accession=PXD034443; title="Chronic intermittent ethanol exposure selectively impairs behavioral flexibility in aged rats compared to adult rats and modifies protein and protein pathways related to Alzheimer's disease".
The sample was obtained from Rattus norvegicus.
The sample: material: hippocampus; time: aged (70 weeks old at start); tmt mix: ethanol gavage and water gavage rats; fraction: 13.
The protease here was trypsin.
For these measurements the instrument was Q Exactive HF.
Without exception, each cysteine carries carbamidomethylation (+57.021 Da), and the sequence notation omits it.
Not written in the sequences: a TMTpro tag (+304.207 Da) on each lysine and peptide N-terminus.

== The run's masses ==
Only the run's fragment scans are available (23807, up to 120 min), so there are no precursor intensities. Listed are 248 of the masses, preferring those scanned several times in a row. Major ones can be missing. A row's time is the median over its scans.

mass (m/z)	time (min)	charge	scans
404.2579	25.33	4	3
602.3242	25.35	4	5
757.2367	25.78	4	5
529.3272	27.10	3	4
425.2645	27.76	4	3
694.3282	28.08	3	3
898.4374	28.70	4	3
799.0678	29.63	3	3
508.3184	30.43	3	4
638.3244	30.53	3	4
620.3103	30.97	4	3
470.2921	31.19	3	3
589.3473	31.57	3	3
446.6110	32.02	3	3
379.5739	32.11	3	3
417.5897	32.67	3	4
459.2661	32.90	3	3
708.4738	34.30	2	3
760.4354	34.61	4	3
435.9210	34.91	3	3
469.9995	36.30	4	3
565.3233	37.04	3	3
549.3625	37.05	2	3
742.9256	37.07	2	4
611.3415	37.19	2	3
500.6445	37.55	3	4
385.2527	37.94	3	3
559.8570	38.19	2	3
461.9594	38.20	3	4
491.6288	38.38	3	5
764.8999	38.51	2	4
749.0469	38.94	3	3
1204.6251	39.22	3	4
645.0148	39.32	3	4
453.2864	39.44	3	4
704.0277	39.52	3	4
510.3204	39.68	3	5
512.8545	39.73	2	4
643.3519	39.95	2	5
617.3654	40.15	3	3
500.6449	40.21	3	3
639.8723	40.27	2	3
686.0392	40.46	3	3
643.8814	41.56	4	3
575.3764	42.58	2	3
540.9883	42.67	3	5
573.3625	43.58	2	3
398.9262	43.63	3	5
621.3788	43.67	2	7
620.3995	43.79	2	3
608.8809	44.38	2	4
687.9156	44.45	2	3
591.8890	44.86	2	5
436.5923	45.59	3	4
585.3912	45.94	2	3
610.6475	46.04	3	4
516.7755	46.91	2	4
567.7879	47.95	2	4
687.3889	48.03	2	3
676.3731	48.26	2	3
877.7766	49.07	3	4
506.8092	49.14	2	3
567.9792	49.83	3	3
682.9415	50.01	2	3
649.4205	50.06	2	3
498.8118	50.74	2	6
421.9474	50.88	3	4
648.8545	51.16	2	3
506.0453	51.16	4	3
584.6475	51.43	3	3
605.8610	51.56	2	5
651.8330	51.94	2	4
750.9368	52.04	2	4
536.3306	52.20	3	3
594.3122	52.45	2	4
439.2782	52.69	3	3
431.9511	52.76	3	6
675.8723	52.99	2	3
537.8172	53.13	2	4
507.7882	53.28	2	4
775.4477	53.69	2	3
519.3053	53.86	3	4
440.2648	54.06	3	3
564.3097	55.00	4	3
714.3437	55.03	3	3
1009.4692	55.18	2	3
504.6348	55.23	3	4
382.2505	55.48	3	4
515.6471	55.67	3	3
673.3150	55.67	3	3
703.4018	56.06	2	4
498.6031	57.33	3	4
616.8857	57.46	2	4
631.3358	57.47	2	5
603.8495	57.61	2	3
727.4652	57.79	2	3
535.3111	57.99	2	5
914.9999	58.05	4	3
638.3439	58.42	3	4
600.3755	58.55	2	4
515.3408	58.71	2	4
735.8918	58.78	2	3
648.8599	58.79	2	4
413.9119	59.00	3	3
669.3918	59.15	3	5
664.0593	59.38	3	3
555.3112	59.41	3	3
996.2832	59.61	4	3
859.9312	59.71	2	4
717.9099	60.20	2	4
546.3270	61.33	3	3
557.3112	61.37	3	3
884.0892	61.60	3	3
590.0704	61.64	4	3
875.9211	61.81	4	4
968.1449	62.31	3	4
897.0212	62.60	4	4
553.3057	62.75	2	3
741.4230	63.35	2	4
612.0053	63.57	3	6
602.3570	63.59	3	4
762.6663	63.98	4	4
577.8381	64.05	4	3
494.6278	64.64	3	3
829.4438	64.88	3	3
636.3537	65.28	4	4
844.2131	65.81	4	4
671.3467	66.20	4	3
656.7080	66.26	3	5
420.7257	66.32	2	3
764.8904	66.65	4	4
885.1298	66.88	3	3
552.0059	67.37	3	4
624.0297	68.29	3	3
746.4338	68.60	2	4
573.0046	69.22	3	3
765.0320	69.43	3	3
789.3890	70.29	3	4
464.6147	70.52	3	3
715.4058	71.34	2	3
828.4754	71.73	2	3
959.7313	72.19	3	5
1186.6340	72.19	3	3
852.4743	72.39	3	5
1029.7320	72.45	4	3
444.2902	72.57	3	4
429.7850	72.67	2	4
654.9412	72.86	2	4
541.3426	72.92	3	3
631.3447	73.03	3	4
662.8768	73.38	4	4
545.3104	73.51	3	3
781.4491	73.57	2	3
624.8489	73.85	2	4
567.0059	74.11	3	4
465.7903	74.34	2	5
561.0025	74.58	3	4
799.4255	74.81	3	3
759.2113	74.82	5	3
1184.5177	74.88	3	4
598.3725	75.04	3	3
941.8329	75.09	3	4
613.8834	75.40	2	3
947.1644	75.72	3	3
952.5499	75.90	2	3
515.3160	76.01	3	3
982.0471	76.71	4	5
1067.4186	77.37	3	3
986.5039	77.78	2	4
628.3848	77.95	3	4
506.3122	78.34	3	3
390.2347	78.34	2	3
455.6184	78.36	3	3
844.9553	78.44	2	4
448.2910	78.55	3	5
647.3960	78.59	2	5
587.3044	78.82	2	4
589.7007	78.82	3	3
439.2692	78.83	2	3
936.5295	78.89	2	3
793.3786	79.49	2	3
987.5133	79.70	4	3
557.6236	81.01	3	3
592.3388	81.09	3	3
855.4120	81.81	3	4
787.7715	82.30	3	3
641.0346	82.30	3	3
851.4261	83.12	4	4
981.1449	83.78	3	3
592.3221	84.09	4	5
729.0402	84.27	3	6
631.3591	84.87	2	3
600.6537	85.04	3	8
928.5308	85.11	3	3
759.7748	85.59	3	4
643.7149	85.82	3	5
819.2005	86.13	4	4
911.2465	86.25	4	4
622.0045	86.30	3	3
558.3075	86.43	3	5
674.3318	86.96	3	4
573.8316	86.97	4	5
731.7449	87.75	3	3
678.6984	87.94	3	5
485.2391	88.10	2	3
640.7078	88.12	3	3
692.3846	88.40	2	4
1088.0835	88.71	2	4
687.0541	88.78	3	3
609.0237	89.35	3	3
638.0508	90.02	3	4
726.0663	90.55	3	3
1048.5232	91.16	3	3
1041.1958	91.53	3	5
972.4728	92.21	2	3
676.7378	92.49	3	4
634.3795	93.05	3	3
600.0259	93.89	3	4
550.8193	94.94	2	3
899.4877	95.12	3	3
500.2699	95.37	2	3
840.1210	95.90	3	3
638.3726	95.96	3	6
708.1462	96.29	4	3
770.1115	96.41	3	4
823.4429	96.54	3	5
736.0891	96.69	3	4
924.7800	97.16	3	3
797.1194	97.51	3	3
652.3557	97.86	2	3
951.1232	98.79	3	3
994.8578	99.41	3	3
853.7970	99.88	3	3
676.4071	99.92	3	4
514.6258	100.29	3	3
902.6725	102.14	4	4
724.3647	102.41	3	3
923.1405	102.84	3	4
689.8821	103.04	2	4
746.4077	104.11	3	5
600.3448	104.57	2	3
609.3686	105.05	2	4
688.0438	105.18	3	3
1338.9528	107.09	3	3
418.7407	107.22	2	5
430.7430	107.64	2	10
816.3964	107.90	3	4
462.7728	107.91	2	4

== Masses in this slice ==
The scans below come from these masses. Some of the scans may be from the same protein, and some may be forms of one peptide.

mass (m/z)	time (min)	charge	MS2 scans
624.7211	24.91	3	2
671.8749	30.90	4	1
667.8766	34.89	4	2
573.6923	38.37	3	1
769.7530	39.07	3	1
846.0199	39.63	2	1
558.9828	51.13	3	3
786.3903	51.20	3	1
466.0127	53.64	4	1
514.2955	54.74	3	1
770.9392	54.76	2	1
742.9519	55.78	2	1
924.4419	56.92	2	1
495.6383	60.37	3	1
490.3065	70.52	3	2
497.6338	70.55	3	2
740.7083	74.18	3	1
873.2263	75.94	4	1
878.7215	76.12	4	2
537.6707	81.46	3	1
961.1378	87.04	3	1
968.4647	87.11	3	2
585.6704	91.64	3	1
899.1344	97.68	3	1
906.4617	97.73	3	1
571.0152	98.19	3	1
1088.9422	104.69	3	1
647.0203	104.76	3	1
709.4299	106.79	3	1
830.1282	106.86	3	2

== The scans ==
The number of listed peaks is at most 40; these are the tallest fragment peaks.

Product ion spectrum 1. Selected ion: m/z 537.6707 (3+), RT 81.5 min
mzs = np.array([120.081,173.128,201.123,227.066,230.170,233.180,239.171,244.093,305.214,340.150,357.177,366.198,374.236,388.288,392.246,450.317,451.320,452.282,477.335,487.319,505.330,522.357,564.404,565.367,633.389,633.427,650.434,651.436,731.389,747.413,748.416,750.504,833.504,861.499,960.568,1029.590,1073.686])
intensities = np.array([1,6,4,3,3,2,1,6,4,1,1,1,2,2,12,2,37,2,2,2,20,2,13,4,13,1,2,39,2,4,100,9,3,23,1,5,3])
Marked peaks: 451.320 (y1 +K), 564.404 (y2 +L), 651.436 (y3 +S), 750.504 (y4 +V), 392.246 (b1 +S), 505.330 (b2 +I), 633.389 (b3 +Q), 748.416 (b4 +D), 861.499 (b5 +L), 960.568 (b6 +V), 633.427 (y3-H2O), 487.319 (b2-H2O), 731.389 (b4-NH3), 1029.590 (b7-H2O), 477.335 (a2), 833.504 (a5), 173.128 (internal SL-CO), 201.123 (internal SL), 244.093 (internal QD), 357.177 (internal IQD), 305.214 (tag ion)
Rank 1: SIQDLVSLK (99%)

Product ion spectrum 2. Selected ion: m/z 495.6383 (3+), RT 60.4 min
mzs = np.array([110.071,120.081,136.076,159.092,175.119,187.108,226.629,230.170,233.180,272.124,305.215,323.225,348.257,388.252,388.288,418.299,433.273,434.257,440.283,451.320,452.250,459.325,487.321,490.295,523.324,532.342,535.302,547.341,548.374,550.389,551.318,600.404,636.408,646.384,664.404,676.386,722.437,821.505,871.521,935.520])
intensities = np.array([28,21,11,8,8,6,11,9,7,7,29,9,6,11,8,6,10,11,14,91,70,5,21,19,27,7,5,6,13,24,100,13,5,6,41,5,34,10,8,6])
Marked peaks: 451.320 (y1 +K), 550.389 (y2 +V), 722.437 (y4 +GD), 821.505 (y5 +V), 452.250 (b1 +M[+15.9949]), 551.318 (b2 +V), 664.404 (b3 +L), 935.520 (b6 +VGD), 487.321 (b2-CH4SO), 600.404 (b3-CH4SO), 871.521 (b6-CH4SO), 523.324 (a2), 636.408 (a3), 272.124 (internal VGD), 305.215 (tag ion)
Rank 1: M[+15.9949]VLVGDVK (99%)

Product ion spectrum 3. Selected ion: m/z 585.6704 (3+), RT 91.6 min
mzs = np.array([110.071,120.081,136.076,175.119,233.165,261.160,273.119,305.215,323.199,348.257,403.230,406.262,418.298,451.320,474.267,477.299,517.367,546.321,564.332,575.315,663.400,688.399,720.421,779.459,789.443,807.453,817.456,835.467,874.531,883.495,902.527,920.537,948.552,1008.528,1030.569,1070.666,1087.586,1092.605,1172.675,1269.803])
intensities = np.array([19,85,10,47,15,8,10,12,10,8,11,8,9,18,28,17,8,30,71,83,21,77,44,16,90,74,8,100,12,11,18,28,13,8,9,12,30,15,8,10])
Marked peaks: 175.119 (y1 +R), 403.230 (y3 +ID), 474.267 (y4 +A), 575.315 (y5 +T), 688.399 (y6 +L), 835.467 (y7 +F), 948.552 (y8 +L), 1092.605 (y10 +GS), 406.262 (b1 +T), 477.299 (b2 +A), 564.332 (b3 +S), 663.400 (b4 +V), 720.421 (b5 +G), 807.453 (b6 +S), 920.537 (b7 +L), 273.119 (y2-NH3), 817.456 (y7-H2O), 546.321 (b3-H2O), 789.443 (b6-H2O), 902.527 (b7-H2O), 779.459 (a6), 233.165 (internal LF-CO), 261.160 (internal LF), 120.081 (imm F), 305.215 (tag ion)
Rank 1: TASVGSLFLTAIDR (99%)

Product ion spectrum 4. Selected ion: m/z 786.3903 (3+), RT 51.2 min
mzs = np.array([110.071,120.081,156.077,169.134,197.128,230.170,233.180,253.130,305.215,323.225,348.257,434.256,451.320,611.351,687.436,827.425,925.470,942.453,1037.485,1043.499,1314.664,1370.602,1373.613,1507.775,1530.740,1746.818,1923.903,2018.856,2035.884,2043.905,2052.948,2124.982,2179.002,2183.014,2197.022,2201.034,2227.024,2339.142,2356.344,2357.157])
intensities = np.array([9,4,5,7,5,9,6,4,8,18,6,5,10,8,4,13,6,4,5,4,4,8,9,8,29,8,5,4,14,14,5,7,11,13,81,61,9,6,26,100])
Marked peaks: 451.320 (y1 +K), 611.351 (y2 +C), 827.425 (y4 +SE), 942.453 (y5 +D), 1043.499 (y6 +T), 1923.903 (y13), 434.256 (b1 +E), 925.470 (b5), 1314.664 (b8 +ELF), 1530.740 (b10 +TD), 1746.818 (b12 +SE), 1037.485 (b6-NH3), 2357.157 (precursor), 120.081 (imm F), 305.215 (tag ion)
Rank 1: EYGRN[+0.9840]ELFTDSECK (95%)

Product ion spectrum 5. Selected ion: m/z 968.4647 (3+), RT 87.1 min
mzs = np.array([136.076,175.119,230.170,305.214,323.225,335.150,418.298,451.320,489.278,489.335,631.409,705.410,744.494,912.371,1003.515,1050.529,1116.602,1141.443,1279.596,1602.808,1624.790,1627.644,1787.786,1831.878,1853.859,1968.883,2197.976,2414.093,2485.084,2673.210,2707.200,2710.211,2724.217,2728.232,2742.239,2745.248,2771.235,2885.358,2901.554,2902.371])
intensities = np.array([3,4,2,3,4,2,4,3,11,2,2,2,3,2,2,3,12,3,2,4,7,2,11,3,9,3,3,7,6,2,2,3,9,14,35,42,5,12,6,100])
Marked peaks: 175.119 (y1 +R), 489.278 (y4 +NLS), 1003.515 (y9), 1116.602 (y10 +I), 1602.808 (y15), 1853.859 (y17 +ND[+21.9819]), 1968.883 (y18 +D), 418.298 (b1 +L), 489.335 (b2 +A), 705.410 (b4 +SE), 1050.529 (b7 +TED), 1787.786 (b14), 305.214 (tag ion)
Rank 1: LASETEDNDNSLGDILQASDNLSR + a sodium ion in place of a proton (+21.982 Da) (site open) (40%)

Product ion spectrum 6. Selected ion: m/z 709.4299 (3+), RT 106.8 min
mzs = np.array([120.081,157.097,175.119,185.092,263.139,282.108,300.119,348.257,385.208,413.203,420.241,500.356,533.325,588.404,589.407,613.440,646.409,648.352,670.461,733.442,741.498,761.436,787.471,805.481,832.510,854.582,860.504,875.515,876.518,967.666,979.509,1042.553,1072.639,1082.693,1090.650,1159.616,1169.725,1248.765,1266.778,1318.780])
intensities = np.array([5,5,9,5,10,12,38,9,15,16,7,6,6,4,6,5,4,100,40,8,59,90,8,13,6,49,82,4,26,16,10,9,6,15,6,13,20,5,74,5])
Marked peaks: 175.119 (y1 +R), 500.356 (y4 +VLL), 613.440 (y5 +L), 670.461 (y6 +G), 741.498 (y7 +A), 854.582 (y8 +I), 967.666 (y9 +I), 1082.693 (y10 +D), 1169.725 (y11 +S), 1266.778 (y12 +P), 420.241 (b1 +D), 533.325 (b2 +L), 648.352 (b3 +D), 761.436 (b4 +I), 860.504 (b5 +V), 1159.616 (b8 +PSD), 1248.765 (y12-H2O), 733.442 (a4), 832.510 (a5), 157.097 (internal PS-CO), 185.092 (internal PS), 282.108 (internal PSD-H2O), 300.119 (internal PSD), 413.203 (internal PSDI)
Rank 1: DLDIVPSDIIAGLVLLR (99%)

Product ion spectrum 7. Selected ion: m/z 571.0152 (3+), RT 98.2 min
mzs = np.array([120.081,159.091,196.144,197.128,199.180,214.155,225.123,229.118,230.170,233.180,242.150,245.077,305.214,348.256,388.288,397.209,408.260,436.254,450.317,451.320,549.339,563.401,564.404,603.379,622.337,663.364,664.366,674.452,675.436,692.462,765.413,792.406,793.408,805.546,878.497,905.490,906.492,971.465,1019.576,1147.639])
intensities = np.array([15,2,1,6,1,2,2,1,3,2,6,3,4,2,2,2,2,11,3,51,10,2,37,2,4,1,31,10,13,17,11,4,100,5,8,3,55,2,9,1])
Marked peaks: 451.320 (y1 +K), 564.404 (y2 +L), 692.462 (y3 +Q), 805.546 (y4 +L), 436.254 (b1 +M), 549.339 (b2 +L), 664.366 (b3 +D), 793.408 (b4 +E), 906.492 (b5 +L), 1019.576 (b6 +L), 1147.639 (b7 +Q), 674.452 (y3-H2O), 675.436 (y3-NH3), 408.260 (a1), 765.413 (a4), 878.497 (a5), 214.155 (internal LQ-CO), 229.118 (internal LD), 242.150 (internal LQ), 245.077 (internal DE), 305.214 (tag ion)
Rank 1: MLDELLQLK (99%)

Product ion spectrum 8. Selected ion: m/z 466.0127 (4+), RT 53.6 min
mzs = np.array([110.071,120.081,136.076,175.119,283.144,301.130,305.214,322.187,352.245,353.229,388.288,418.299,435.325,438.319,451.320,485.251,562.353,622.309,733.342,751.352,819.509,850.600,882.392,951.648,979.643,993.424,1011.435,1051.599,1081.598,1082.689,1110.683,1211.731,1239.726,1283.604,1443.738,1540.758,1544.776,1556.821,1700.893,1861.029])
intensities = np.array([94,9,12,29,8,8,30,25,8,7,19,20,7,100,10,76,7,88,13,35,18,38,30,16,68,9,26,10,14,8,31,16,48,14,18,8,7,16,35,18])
Marked peaks: 175.119 (y1 +R), 322.187 (y2 +F), 485.251 (y3 +Y), 622.309 (y4 +H), 751.352 (y5 +E), 882.392 (y6 +M), 1011.435 (y7 +E), 1443.738 (y8 +K), 418.299 (b1 +L), 850.600 (b2 +K), 979.643 (b3 +E), 1110.683 (b4 +M), 1239.726 (b5 +E), 733.342 (y5-H2O), 993.424 (y7-H2O), 951.648 (a3), 1082.689 (a4), 1211.731 (a5), 1861.029 (precursor), 301.130 (internal HY), 562.353 (internal KE), 110.071 (imm H), 120.081 (imm F), 136.076 (imm Y), 305.214 (tag ion)
Rank 1: LKEMEHYFR (99%)

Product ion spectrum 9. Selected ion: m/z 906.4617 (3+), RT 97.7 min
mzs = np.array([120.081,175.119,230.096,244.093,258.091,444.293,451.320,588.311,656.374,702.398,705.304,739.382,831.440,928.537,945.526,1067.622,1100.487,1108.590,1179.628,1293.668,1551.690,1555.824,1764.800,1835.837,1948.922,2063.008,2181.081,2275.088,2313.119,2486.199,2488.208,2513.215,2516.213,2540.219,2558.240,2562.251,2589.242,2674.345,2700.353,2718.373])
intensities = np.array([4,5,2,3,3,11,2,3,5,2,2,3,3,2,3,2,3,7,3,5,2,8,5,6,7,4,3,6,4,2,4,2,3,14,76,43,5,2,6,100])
Marked peaks: no ion series assigned
Rank 1: none found

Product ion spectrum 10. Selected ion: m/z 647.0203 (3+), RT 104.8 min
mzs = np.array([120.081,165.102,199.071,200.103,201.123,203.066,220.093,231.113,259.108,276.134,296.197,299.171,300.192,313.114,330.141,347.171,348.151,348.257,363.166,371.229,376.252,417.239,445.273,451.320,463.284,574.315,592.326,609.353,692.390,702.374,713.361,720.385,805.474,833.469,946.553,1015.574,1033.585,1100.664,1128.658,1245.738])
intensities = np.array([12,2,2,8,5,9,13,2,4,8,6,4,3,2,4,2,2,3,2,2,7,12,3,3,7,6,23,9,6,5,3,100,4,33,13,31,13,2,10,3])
Marked peaks: 220.093 (y2 +SN), 348.151 (y3 +Q), 376.252 (b1 +A), 463.284 (b2 +S), 592.326 (b3 +E), 720.385 (b4 +Q), 833.469 (b5 +I), 946.553 (b6 +L), 1033.585 (b7 +S), 1245.738 (b9 +LV), 203.066 (y2-NH3), 330.141 (y3-H2O), 445.273 (b2-H2O), 574.315 (b3-H2O), 702.374 (b4-H2O), 1015.574 (b7-H2O), 1128.658 (b8-H2O), 348.257 (a1), 692.390 (a4), 805.474 (a5), 200.103 (internal AQ), 201.123 (internal LS), 276.134 (internal QF), 299.171 (internal VAQ), 300.192 (internal SLV), 347.171 (internal AQF), 363.166 (internal FQS), 371.229 (internal SLVA), 120.081 (imm F)
Rank 1: ASEQILSLVAQFQSN (99%)

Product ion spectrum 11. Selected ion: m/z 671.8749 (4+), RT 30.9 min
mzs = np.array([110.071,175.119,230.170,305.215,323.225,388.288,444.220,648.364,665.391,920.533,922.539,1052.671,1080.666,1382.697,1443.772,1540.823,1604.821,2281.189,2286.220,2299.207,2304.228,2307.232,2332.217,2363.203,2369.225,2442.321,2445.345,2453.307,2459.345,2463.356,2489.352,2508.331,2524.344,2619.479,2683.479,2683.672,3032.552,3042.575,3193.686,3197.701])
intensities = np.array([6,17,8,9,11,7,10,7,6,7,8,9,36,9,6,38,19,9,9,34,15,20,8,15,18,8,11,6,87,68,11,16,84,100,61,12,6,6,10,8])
Marked peaks: 175.119 (y1 +R), 444.220 (y4 +PGD), 1604.821 (y12), 648.364 (b3 +SQQ), 1080.666 (b4 +K), 1443.772 (y11-CH4SO), 1540.823 (y12-CH4SO), 1052.671 (a4), 305.215 (tag ion)
Rank 1: SQQKPPQGMAM[+15.9949]KPGDR (50%) / SQQKPPQGM[+15.9949]AMKPGDR (40%)
Localization is not certain.

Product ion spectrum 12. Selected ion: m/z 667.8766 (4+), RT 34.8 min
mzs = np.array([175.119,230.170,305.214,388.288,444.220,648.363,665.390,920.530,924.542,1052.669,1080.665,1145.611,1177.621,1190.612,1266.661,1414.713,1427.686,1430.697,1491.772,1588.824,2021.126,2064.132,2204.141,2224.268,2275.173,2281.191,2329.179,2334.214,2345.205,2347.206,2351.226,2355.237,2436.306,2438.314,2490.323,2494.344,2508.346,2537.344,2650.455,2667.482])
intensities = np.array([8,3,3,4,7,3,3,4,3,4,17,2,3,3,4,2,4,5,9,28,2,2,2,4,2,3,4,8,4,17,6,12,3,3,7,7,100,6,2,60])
Marked peaks: 175.119 (y1 +R), 444.220 (y4 +PGD), 1266.661 (y9), 1491.772 (y11 +PQ), 1588.824 (y12 +P), 2021.126 (y13 +K), 648.363 (b3 +SQQ), 1080.665 (b4 +K), 1052.669 (a4), 305.214 (tag ion)
Rank 1: SQQKPPQGMAMKPGDR (90%)

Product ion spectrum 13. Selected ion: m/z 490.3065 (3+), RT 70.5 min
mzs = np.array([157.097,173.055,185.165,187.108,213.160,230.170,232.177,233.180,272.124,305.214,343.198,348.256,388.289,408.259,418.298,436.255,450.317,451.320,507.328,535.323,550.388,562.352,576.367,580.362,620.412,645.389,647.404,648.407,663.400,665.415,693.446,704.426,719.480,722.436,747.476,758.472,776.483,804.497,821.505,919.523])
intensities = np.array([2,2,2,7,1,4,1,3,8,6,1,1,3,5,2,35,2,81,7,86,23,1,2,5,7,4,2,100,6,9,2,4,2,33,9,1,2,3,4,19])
Against scan 2, this peptide measures about 16.00 Da lighter. The peaks in common include scan 2's y1, y2, y4 and y5. Shifted by that mass: that scan's b1 to 436.255, b2 to 535.323, b3 to 648.407, b6 to 919.523.
Marked peaks: 451.320 (y1 +K), 550.388 (y2 +V), 665.415 (y3 +D), 722.436 (y4 +G), 821.505 (y5 +V), 436.255 (b1 +M), 535.323 (b2 +V), 648.407 (b3 +L), 747.476 (b4 +V), 804.497 (b5 +G), 919.523 (b6 +D), 647.404 (y3-H2O), 704.426 (y4-H2O), 408.259 (a1), 507.328 (a2), 620.412 (a3), 719.480 (a4), 157.097 (internal VG), 173.055 (internal GD), 185.165 (internal VL-CO), 213.160 (internal VL), 272.124 (internal VGD), 305.214 (tag ion)
Rank 1: MVLVGDVK (99%)

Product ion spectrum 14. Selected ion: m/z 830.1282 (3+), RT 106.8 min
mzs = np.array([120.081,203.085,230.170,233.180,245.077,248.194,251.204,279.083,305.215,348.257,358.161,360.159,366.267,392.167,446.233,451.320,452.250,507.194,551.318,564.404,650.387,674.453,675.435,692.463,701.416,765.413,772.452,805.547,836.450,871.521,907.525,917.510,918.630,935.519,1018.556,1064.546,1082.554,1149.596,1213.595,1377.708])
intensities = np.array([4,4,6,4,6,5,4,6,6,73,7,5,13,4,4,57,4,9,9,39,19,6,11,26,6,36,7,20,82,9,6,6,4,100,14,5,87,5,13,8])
Compared with scan 7, this peptide measures about 777.34 Da heavier. The peaks in common include scan 7's y1, y2, y3 and y4. Moved by the same mass: that scan's b1 to 1213.595 (b8 here).
Marked peaks: 451.320 (y1 +K), 564.404 (y2 +L), 692.463 (y3 +Q), 805.547 (y4 +L), 918.630 (y5 +L), 452.250 (b1 +M[+15.9949]), 551.318 (b2 +V), 650.387 (b3 +V), 765.413 (b4 +D), 836.450 (b5 +A), 935.519 (b6 +V), 1082.554 (b7 +M[+15.9949]), 1213.595 (b8 +M), 674.453 (y3-H2O), 675.435 (y3-NH3), 701.416 (b4-CH4SO), 772.452 (b5-CH4SO), 871.521 (b6-CH4SO), 917.510 (b6-H2O), 1018.556 (b7-CH4SO), 1064.546 (b7-H2O), 1149.596 (b8-CH4SO), 1377.708 (b10-CH4SO), 907.525 (a6), 245.077 (internal DE), 279.083 (internal M[+15.9949]M), 358.161 (internal LDE), 360.159 (internal MLD), 392.167 (internal M[+15.9949]ML), 507.194 (internal M[+15.9949]MLD), 305.215 (tag ion)
Rank 1: M[+15.9949]VVDAVM[+15.9949]MLDELLQLK (98%)

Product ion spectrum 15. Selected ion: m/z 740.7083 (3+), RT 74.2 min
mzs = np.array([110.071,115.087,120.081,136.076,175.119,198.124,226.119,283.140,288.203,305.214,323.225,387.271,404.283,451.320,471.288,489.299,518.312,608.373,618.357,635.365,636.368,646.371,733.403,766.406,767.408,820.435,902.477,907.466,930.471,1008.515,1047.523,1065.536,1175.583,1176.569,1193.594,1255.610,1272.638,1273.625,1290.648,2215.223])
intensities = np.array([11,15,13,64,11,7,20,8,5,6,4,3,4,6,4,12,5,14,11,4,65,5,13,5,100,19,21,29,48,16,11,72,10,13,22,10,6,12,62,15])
Marked peaks: 175.119 (y1 +R), 288.203 (y2 +L), 387.271 (y3 +V), 518.312 (y4 +M), 646.371 (y5 +Q), 733.403 (y6 +S), 820.435 (y7 +S), 907.466 (y8 +S), 1008.515 (y9 +T), 1065.536 (y10 +G), 1193.594 (y11 +Q), 1290.648 (y12 +P), 489.299 (b2 +PS), 636.368 (b3 +F), 767.408 (b4 +M), 930.471 (b5 +Y), 1047.523 (y10-H2O), 1175.583 (y11-H2O), 1176.569 (y11-NH3), 1272.638 (y12-H2O), 1273.625 (y12-NH3), 471.288 (b2-H2O), 618.357 (b3-H2O), 608.373 (a3), 902.477 (a5), 198.124 (internal PQ-CO), 226.119 (internal PQ), 283.140 (internal PQG), 120.081 (imm F), 136.076 (imm Y), 305.214 (tag ion)
Rank 1: PSFMYPQGTSSSQMVLR (99%)

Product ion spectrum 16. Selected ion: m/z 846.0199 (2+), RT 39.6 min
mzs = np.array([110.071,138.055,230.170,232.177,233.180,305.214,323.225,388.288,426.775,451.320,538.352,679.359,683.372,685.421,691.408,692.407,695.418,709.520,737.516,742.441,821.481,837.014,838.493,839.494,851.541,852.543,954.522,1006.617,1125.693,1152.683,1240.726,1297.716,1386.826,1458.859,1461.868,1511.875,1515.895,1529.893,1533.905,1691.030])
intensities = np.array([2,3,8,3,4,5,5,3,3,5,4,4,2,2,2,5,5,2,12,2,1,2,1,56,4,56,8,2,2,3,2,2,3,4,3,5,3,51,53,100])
Marked peaks: 451.320 (y1 +K), 538.352 (y2 +S), 685.421 (y3 +F), 742.441 (y4 +G), 839.494 (y5 +P), 954.522 (y6 +D), 737.516 (b1 +K), 852.543 (b2 +D), 1006.617 (b4 +PG), 1240.726 (b6 +FS), 821.481 (y5-H2O), 709.520 (a1), 837.014 (precursor-H2O++), 1691.030 (precursor), 305.214 (tag ion)
Rank 1: KDPGFSK (99%)

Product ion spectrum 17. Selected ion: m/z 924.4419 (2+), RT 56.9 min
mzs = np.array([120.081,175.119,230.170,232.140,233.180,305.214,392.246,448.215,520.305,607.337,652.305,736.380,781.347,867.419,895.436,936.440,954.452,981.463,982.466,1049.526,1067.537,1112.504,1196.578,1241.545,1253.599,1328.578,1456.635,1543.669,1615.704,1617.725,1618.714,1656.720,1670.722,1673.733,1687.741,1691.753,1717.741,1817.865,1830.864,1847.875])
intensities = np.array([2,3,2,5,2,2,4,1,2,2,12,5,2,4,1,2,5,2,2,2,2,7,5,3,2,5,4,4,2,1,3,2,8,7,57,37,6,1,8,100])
Marked peaks: 175.119 (y1 +R), 232.140 (y2 +G), 448.215 (y4 +SE), 652.305 (y6 +GF), 781.347 (y7 +E), 981.463 (y9 +SL), 1112.504 (y10 +M), 1241.545 (y11 +E), 1328.578 (y12 +S), 1456.635 (y13 +Q), 392.246 (b1 +S), 520.305 (b2 +Q), 607.337 (b3 +S), 736.380 (b4 +E), 867.419 (b5 +M), 954.452 (b6 +S), 1067.537 (b7 +L), 1196.578 (b8 +E), 1253.599 (b9 +G), 936.440 (b6-H2O), 1049.526 (b7-H2O), 1847.875 (precursor), 120.081 (imm F), 305.214 (tag ion), 982.466 (y9 iso1)
Rank 1: SQSEMSLEGFSEGR (99%)

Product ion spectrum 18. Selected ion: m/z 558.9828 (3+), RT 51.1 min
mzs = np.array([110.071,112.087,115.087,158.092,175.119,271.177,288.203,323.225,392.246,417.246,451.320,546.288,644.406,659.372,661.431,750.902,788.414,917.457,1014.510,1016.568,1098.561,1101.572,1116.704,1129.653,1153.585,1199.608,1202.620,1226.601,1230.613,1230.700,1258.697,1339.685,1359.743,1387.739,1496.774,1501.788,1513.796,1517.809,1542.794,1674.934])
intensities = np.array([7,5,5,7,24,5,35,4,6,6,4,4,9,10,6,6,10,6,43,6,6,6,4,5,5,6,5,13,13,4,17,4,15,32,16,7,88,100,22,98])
Marked peaks: 175.119 (y1 +R), 288.203 (y2 +L), 417.246 (y3 +E), 546.288 (y4 +E), 659.372 (y5 +I), 788.414 (y6 +E), 917.457 (y7 +E), 1014.510 (y8 +P), 392.246 (b1 +S), 661.431 (b3 +LR), 1016.568 (b6 +PEE), 1129.653 (b7 +I), 1258.697 (b8 +E), 1387.739 (b9 +E), 158.092 (y1-NH3), 271.177 (y2-NH3), 1153.585 (y9-NH3), 644.406 (b3-NH3), 1230.700 (a8), 1359.743 (a9), 1674.934 (precursor), 112.087 (imm R-NH3)
Rank 1: SLRPEEIEELR (99%)

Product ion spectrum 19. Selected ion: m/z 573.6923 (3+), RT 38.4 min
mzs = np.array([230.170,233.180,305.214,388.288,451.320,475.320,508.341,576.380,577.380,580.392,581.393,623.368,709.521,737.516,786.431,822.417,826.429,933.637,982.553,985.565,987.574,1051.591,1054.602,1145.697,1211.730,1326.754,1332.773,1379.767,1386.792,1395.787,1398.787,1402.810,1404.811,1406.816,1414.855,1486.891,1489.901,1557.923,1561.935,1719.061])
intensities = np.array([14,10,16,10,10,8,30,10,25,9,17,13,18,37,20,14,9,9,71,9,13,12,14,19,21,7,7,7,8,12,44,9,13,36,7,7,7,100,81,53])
Marked peaks: 451.320 (y1 +K), 508.341 (y2 +G), 623.368 (y3 +D), 786.431 (y4 +Y), 982.553 (y6 +PV), 737.516 (b1 +K), 933.637 (b3 +PV), 1211.730 (b5 +YD), 709.521 (a1), 1719.061 (precursor), 305.214 (tag ion)
Rank 1: KPVYDGK (99%)

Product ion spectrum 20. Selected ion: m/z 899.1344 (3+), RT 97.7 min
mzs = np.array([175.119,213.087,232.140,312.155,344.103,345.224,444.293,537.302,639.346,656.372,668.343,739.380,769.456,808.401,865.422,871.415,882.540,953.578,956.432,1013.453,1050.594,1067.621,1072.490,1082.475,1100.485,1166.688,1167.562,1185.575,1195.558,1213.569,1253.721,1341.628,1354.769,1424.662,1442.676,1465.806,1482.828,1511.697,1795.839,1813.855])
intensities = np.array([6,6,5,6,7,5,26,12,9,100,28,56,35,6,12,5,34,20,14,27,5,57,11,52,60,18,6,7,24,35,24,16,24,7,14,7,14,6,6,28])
Marked peaks: 175.119 (y1 +R), 232.140 (y2 +G), 345.224 (y3 +L), 444.293 (y4 +V), 656.372 (y6 +PD), 769.456 (y7 +I), 882.540 (y8 +L), 953.578 (y9 +A), 1067.621 (y10 +N), 1166.688 (y11 +V), 1253.721 (y12 +S), 1354.769 (y13 +T), 1482.828 (y14 +Q), 537.302 (b2 +TM), 668.343 (b3 +M), 739.380 (b4 +A), 956.432 (b6 +CG), 1013.453 (b7 +G), 1100.485 (b8 +S), 1213.569 (b9 +I), 1341.628 (b10 +Q), 1442.676 (b11 +T), 1813.855 (b15), 639.346 (y6-NH3), 1050.594 (y10-NH3), 1465.806 (y14-NH3), 1082.475 (b8-H2O), 1195.558 (b9-H2O), 1424.662 (b11-H2O), 1511.697 (b12-H2O), 1795.839 (b15-H2O), 1072.490 (a8), 1185.575 (a9), 213.087 (internal PD), 312.155 (internal PDV)
Rank 1: TMMACGGSIQTSVNALIPDVLGR (99%)

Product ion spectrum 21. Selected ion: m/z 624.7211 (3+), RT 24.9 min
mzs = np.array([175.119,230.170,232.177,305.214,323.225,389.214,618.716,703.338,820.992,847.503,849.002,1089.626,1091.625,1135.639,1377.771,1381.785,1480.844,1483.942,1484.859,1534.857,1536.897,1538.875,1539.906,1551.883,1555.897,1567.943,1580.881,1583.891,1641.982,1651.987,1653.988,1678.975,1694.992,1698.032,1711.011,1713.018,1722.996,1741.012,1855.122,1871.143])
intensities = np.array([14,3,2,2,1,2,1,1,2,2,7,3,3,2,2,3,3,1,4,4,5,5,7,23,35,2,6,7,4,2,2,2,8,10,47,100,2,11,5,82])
Marked peaks: 175.119 (y1 +R), 389.214 (y3 +VD), 703.338 (y6 +ANE), 1135.639 (y7 +K), 1483.942 (b5), 1698.032 (b7 +VD), 618.716 (precursor-H2O+++), 305.214 (tag ion)
Rank 1: KKANEVDR (90%)

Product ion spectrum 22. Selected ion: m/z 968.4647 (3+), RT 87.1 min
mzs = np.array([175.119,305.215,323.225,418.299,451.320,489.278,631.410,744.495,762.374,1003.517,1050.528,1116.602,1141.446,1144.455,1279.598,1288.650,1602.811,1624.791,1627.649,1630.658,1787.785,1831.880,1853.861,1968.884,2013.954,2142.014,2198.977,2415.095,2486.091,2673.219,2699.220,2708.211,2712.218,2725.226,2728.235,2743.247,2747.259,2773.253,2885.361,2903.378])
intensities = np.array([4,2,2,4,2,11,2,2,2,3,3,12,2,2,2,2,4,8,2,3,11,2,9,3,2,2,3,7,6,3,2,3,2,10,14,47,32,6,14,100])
Marked peaks: 175.119 (y1 +R), 489.278 (y4 +NLS), 762.374 (y7 +ASD), 1003.517 (y9 +LQ), 1116.602 (y10 +I), 1288.650 (y12 +GD), 1602.811 (y15 +NSL), 1853.861 (y17 +ND[+21.9819]), 1968.884 (y18 +D), 2198.977 (y20 +TE), 2486.091 (y23 +ASE), 418.299 (b1 +L), 1050.528 (b7), 1787.785 (b14), 2013.954 (b16 +IL), 2142.014 (b17 +Q), 2415.095 (b20 +ASD), 2903.378 (precursor), 305.215 (tag ion)
Rank 1: LASETEDNDNSLGDILQASDNLSR with a sodium ion in place of a proton (+21.982 Da) (unlocalised) (90%)

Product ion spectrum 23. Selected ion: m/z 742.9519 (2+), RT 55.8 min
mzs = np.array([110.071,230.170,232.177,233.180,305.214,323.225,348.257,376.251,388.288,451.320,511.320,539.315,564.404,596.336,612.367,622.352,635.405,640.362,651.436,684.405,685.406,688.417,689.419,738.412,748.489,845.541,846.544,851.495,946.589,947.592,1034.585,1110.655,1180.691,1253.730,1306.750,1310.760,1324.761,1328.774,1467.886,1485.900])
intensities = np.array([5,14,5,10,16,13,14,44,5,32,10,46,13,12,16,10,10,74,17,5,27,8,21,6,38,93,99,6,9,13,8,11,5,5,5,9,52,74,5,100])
Marked peaks: 451.320 (y1 +K), 564.404 (y2 +L), 651.436 (y3 +S), 748.489 (y4 +P), 845.541 (y5 +P), 946.589 (y6 +T), 376.251 (b1 +A), 539.315 (b2 +Y), 640.362 (b3 +T), 1034.585 (b7), 622.352 (b3-H2O), 348.257 (a1), 511.320 (a2), 612.367 (a3), 305.214 (tag ion), 846.544 (y5 iso1)
Rank 1: AYTPPSLK (99%)

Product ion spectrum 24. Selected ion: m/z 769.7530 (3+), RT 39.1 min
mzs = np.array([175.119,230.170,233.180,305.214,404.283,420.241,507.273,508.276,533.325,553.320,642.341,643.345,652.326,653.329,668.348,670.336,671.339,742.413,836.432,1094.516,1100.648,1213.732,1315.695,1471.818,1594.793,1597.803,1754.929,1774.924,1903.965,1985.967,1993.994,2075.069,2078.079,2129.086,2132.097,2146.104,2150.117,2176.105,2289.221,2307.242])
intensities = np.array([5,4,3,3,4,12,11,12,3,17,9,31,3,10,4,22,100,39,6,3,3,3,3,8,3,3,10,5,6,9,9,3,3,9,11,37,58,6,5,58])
Marked peaks: 175.119 (y1 +R), 553.320 (y4 +LHQ), 668.348 (y5 +D), 1100.648 (y6 +K), 1213.732 (y7 +I), 1471.818 (y9 +EE), 1774.924 (y12 +TSD), 1903.965 (y13 +E), 404.283 (b1 +V), 533.325 (b2 +E), 836.432 (b5 +TSD), 1094.516 (b7 +EE), 1754.929 (b10 +IKD), 2307.242 (precursor), 305.214 (tag ion)
Rank 1: VETSDEEIKDLHQR (90%)

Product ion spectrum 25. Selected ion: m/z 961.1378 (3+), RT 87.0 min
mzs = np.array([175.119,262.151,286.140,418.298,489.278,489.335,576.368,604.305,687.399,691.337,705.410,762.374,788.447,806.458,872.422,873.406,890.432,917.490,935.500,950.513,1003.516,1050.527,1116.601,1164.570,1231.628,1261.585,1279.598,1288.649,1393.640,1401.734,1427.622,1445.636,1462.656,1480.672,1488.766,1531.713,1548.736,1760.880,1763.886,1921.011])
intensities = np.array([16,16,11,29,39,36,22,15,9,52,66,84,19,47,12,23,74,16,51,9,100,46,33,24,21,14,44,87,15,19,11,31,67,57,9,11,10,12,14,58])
Against scan 22, this peptide measures about 21.98 Da lighter. Shared peaks include scan 22's b1, b7, y1, y4, y7, y9, y10 and y12.
Marked peaks: 175.119 (y1 +R), 262.151 (y2 +S), 489.278 (y4 +NL), 604.305 (y5 +D), 691.337 (y6 +S), 762.374 (y7 +A), 890.432 (y8 +Q), 1003.516 (y9 +L), 1116.601 (y10 +I), 1231.628 (y11 +D), 1288.649 (y12 +G), 1401.734 (y13 +L), 1488.766 (y14 +S), 418.298 (b1 +L), 489.335 (b2 +A), 576.368 (b3 +S), 705.410 (b4 +E), 806.458 (b5 +T), 935.500 (b6 +E), 1050.527 (b7 +D), 1164.570 (b8 +N), 1279.598 (b9 +D), 1393.640 (b10 +N), 1480.672 (b11 +S), 872.422 (y8-H2O), 873.406 (y8-NH3), 687.399 (b4-H2O), 788.447 (b5-H2O), 917.490 (b6-H2O), 1261.585 (b9-H2O), 1462.656 (b11-H2O), 286.140 (internal LGD)
Rank 1: LASETEDNDNSLGDILQASDNLSR (99%)

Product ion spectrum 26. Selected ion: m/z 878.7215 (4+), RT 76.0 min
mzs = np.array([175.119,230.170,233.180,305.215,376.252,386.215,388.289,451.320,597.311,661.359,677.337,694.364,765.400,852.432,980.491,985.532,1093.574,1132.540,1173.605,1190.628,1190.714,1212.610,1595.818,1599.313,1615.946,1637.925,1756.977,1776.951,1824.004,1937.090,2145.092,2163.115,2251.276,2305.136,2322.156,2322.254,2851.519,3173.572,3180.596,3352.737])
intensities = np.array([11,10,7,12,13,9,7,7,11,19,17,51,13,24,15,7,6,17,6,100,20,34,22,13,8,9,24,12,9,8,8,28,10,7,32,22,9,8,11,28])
Marked peaks: no ion series assigned
Rank 1: no reliable match

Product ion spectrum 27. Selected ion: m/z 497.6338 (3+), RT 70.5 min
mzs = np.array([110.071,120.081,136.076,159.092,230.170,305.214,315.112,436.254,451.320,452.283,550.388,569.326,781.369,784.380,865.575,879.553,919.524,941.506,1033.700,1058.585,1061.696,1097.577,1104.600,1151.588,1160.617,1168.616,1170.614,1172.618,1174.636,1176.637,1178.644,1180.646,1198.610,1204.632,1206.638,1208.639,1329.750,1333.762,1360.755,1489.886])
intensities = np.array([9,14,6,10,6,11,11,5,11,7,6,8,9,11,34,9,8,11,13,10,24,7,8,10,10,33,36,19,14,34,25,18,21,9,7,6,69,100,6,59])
Marked peaks: 451.320 (y1 +K), 550.388 (y2 +V), 436.254 (b1 +M), 941.506 (b6), 305.214 (tag ion)
Rank 1: MVLVGDVK + a sodium ion in place of a proton (+21.982 Da) (site open) (35%)

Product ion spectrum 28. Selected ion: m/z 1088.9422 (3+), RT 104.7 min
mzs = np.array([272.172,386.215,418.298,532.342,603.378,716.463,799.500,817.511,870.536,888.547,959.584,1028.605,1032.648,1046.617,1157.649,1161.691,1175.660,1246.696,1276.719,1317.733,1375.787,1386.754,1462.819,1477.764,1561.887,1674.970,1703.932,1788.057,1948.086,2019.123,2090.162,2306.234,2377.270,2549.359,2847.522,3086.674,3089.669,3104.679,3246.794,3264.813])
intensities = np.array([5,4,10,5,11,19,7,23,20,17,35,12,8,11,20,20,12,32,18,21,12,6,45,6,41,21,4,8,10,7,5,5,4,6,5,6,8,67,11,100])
Marked peaks: 272.172 (y2 +PR), 386.215 (y3 +N), 1032.648 (y6 +TIK), 1161.691 (y7 +E), 1276.719 (y8 +D), 1375.787 (y9 +V), 1462.819 (y10 +S), 1561.887 (y11 +V), 1674.970 (y12 +I), 1788.057 (y13 +L), 1948.086 (y14 +C), 2019.123 (y15 +A), 2090.162 (y16 +A), 2306.234 (y18 +SE), 2377.270 (y19 +A), 2549.359 (y21 +TA), 2847.522 (y24 +NAL), 418.298 (b1 +I), 532.342 (b2 +N), 603.378 (b3 +A), 716.463 (b4 +L), 817.511 (b5 +T), 888.547 (b6 +A), 959.584 (b7 +A), 1046.617 (b8 +S), 1175.660 (b9 +E), 1246.696 (b10 +A), 1317.733 (b11 +A), 1477.764 (b12 +C), 1703.932 (b14 +LI), 799.500 (b5-H2O), 870.536 (b6-H2O), 1028.605 (b8-H2O), 1157.649 (b9-H2O), 3264.813 (precursor)
Rank 1: INALTAASEAACLIVSVDETIKNPR (99%)

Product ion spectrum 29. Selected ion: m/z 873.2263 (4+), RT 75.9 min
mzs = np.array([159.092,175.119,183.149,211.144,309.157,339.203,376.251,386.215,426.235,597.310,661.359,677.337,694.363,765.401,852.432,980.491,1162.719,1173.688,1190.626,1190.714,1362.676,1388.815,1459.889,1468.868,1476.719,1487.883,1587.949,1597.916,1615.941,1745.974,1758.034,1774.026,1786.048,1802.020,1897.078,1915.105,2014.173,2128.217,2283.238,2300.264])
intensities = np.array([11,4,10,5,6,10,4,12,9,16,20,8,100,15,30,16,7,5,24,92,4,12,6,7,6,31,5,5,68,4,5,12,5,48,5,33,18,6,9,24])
Marked peaks: 175.119 (y1 +R), 386.215 (y3 +PN), 597.310 (y5 +PN), 694.363 (y6 +P), 765.401 (y7 +A), 852.432 (y8 +S), 980.491 (y9 +Q), 1190.626 (y11 +PL), 1362.676 (y13 +GD), 1476.719 (y14 +N), 376.251 (b1 +A), 661.359 (b4 +NGN), 1190.714 (b6 +PK), 1388.815 (b8 +PT), 1487.883 (b9 +V), 1615.941 (b10 +Q), 1802.020 (b11 +W), 1915.105 (b12 +L), 2014.173 (b13 +V), 2128.217 (b14 +N), 2300.264 (b16 +GD), 677.337 (y6-NH3), 1173.688 (b6-NH3), 1897.078 (b12-H2O), 2283.238 (b16-NH3), 1162.719 (a6), 1459.889 (a9), 1587.949 (a10), 1774.026 (a11), 183.149 (internal PL-CO), 211.144 (internal PL), 309.157 (internal PPN), 339.203 (internal PLQ), 426.235 (internal PTVQ), 159.092 (imm W)
Rank 1: ANGNPKPTVQWLVNGDPLQSAPPNPNR (99%)

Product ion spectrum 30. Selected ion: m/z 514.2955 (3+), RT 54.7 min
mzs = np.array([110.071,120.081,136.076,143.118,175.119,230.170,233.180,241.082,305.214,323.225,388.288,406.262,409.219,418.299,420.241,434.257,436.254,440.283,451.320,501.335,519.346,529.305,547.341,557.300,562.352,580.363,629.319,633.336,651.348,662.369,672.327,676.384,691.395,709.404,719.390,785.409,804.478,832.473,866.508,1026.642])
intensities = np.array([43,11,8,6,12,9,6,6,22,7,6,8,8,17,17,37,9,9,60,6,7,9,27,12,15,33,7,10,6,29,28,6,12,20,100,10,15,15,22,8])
Marked peaks: 451.320 (y1 +K), 580.363 (y2 +E), 709.404 (y3 +E), 434.257 (b1 +E), 547.341 (b2 +I), 662.369 (b3 +D), 719.390 (b4 +G), 832.473 (b5 +L), 562.352 (y2-H2O), 691.395 (y3-H2O), 804.478 (y4-H2O), 406.262 (a1), 519.346 (a2), 305.214 (tag ion)
Rank 1: EIDGLEEK (99%)

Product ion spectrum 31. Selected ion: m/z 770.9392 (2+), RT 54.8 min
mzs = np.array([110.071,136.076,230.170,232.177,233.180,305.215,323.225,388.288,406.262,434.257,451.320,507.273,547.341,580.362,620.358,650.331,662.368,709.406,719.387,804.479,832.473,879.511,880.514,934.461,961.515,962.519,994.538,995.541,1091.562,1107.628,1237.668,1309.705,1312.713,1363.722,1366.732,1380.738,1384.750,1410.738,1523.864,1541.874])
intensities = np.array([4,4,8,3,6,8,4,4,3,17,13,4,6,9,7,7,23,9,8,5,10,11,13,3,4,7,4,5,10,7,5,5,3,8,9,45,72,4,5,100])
Same neutral mass as scan 30, at another charge and at about the same time. Shared peaks include scan 30's b1, b2, b3, b4, b5, y1, y2 and y3.
Marked peaks: 451.320 (y1 +K), 580.362 (y2 +E), 709.406 (y3 +E), 879.511 (y5 +GL), 994.538 (y6 +D), 1107.628 (y7 +I), 434.257 (b1 +E), 547.341 (b2 +I), 662.368 (b3 +D), 719.387 (b4 +G), 832.473 (b5 +L), 961.515 (b6 +E), 804.479 (y4-H2O), 406.262 (a1), 305.215 (tag ion)
Rank 1: EIDGLEEK (99%)

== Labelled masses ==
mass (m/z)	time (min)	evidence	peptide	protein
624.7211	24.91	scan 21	KKANEVDR	Prps1 (or a close relative)
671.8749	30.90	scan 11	SQQKPPQGMAM[+15.9949]KPGDR (site uncertain)	Pgm3
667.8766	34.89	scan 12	SQQKPPQGMAMKPGDR	Pgm3
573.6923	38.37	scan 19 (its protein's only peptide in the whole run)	KPVYDGK	Ago1 (rests on one peptide)
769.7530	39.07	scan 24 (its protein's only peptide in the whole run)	VETSDEEIKDLHQR	Ephx1 (rests on one peptide)
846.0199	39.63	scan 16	KDPGFSK	Osbpl6
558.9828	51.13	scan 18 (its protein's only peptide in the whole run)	SLRPEEIEELR	Cabp1 (rests on one peptide)
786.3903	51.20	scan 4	EYGRN[+0.9840]ELFTDSECK	Mlycd
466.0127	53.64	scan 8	LKEMEHYFR	Pgm3
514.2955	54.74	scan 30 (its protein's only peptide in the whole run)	EIDGLEEK	Ccdc167 (rests on one peptide)
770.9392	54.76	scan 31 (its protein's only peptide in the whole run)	EIDGLEEK	Ccdc167 (rests on one peptide)
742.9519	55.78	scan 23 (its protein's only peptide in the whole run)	AYTPPSLK	Ppp1r1b (rests on one peptide)
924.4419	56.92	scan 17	SQSEMSLEGFSEGR	Dagla
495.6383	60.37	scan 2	M[+15.9949]VLVGDVK	Prps1 (or a close relative)
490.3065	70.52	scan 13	MVLVGDVK	Prps1 (or a close relative)
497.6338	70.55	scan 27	MVLVGDVK and a sodium ion in place of a proton (+21.982 Da), position not fixed by the fragments (only a guess)	Prps1 (or a close relative), if the peptide is right
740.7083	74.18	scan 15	PSFMYPQGTSSSQMVLR	Nfasc
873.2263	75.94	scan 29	ANGNPKPTVQWLVNGDPLQSAPPNPNR	Nfasc
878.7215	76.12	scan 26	unassigned	-
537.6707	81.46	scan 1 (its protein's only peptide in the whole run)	SIQDLVSLK	Sec63 (rests on one peptide)
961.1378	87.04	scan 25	LASETEDNDNSLGDILQASDNLSR	Gga3
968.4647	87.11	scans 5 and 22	LASETEDNDNSLGDILQASDNLSR plus a sodium ion in place of a proton (+21.982 Da), site not determined	Gga3
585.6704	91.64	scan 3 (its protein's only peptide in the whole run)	TASVGSLFLTAIDR	Cnr1 (rests on one peptide)
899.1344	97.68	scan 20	TMMACGGSIQTSVNALIPDVLGR	Cct7
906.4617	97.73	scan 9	unassigned	-
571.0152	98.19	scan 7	MLDELLQLK	Cct7
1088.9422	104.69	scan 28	INALTAASEAACLIVSVDETIKNPR	Cct7
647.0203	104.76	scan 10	ASEQILSLVAQFQSN	Mlycd
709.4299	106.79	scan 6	DLDIVPSDIIAGLVLLR	Dagla
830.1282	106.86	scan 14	M[+15.9949]VVDAVM[+15.9949]MLDELLQLK	Cct7

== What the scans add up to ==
- Scans 2, 13 and 21: 2 peptides of Ribose-phosphate pyrophosphokinase 1 (Prps1, P60892). These scans cover residues 197-212 of its 318 residues. Each could also come from a close relative. Scan 27 may belong here too.
- Scans 4 and 10: 2 peptides of Malonyl-CoA decarboxylase, mitochondrial (Mlycd, Q920F5). These scans cover residues 347-360 and 475-489 of its 492 residues.
- Scans 6 and 17: 2 peptides of Diacylglycerol lipase-alpha (Dagla, Q5YLM1). These scans cover residues 228-244 and 728-741 of its 1044 residues.
- Scans 7, 14, 20 and 28: 4 peptides of T-complex protein 1 subunit eta (Cct7, A0A8I6AR12). These scans cover residues 178-193, 322-344 and 500-524 of its 544 residues.
- Scans 8, 11 and 12: 2 peptides of Phosphoacetylglucosamine mutase (Pgm3, A6I1U8). These scans cover residues 221-229 and 256-271 of its 552 residues.
- Scans 15 and 29: 2 peptides of Neurofascin (Nfasc, P97685). These scans cover residues 244-260 and 360-386 of its 1240 residues.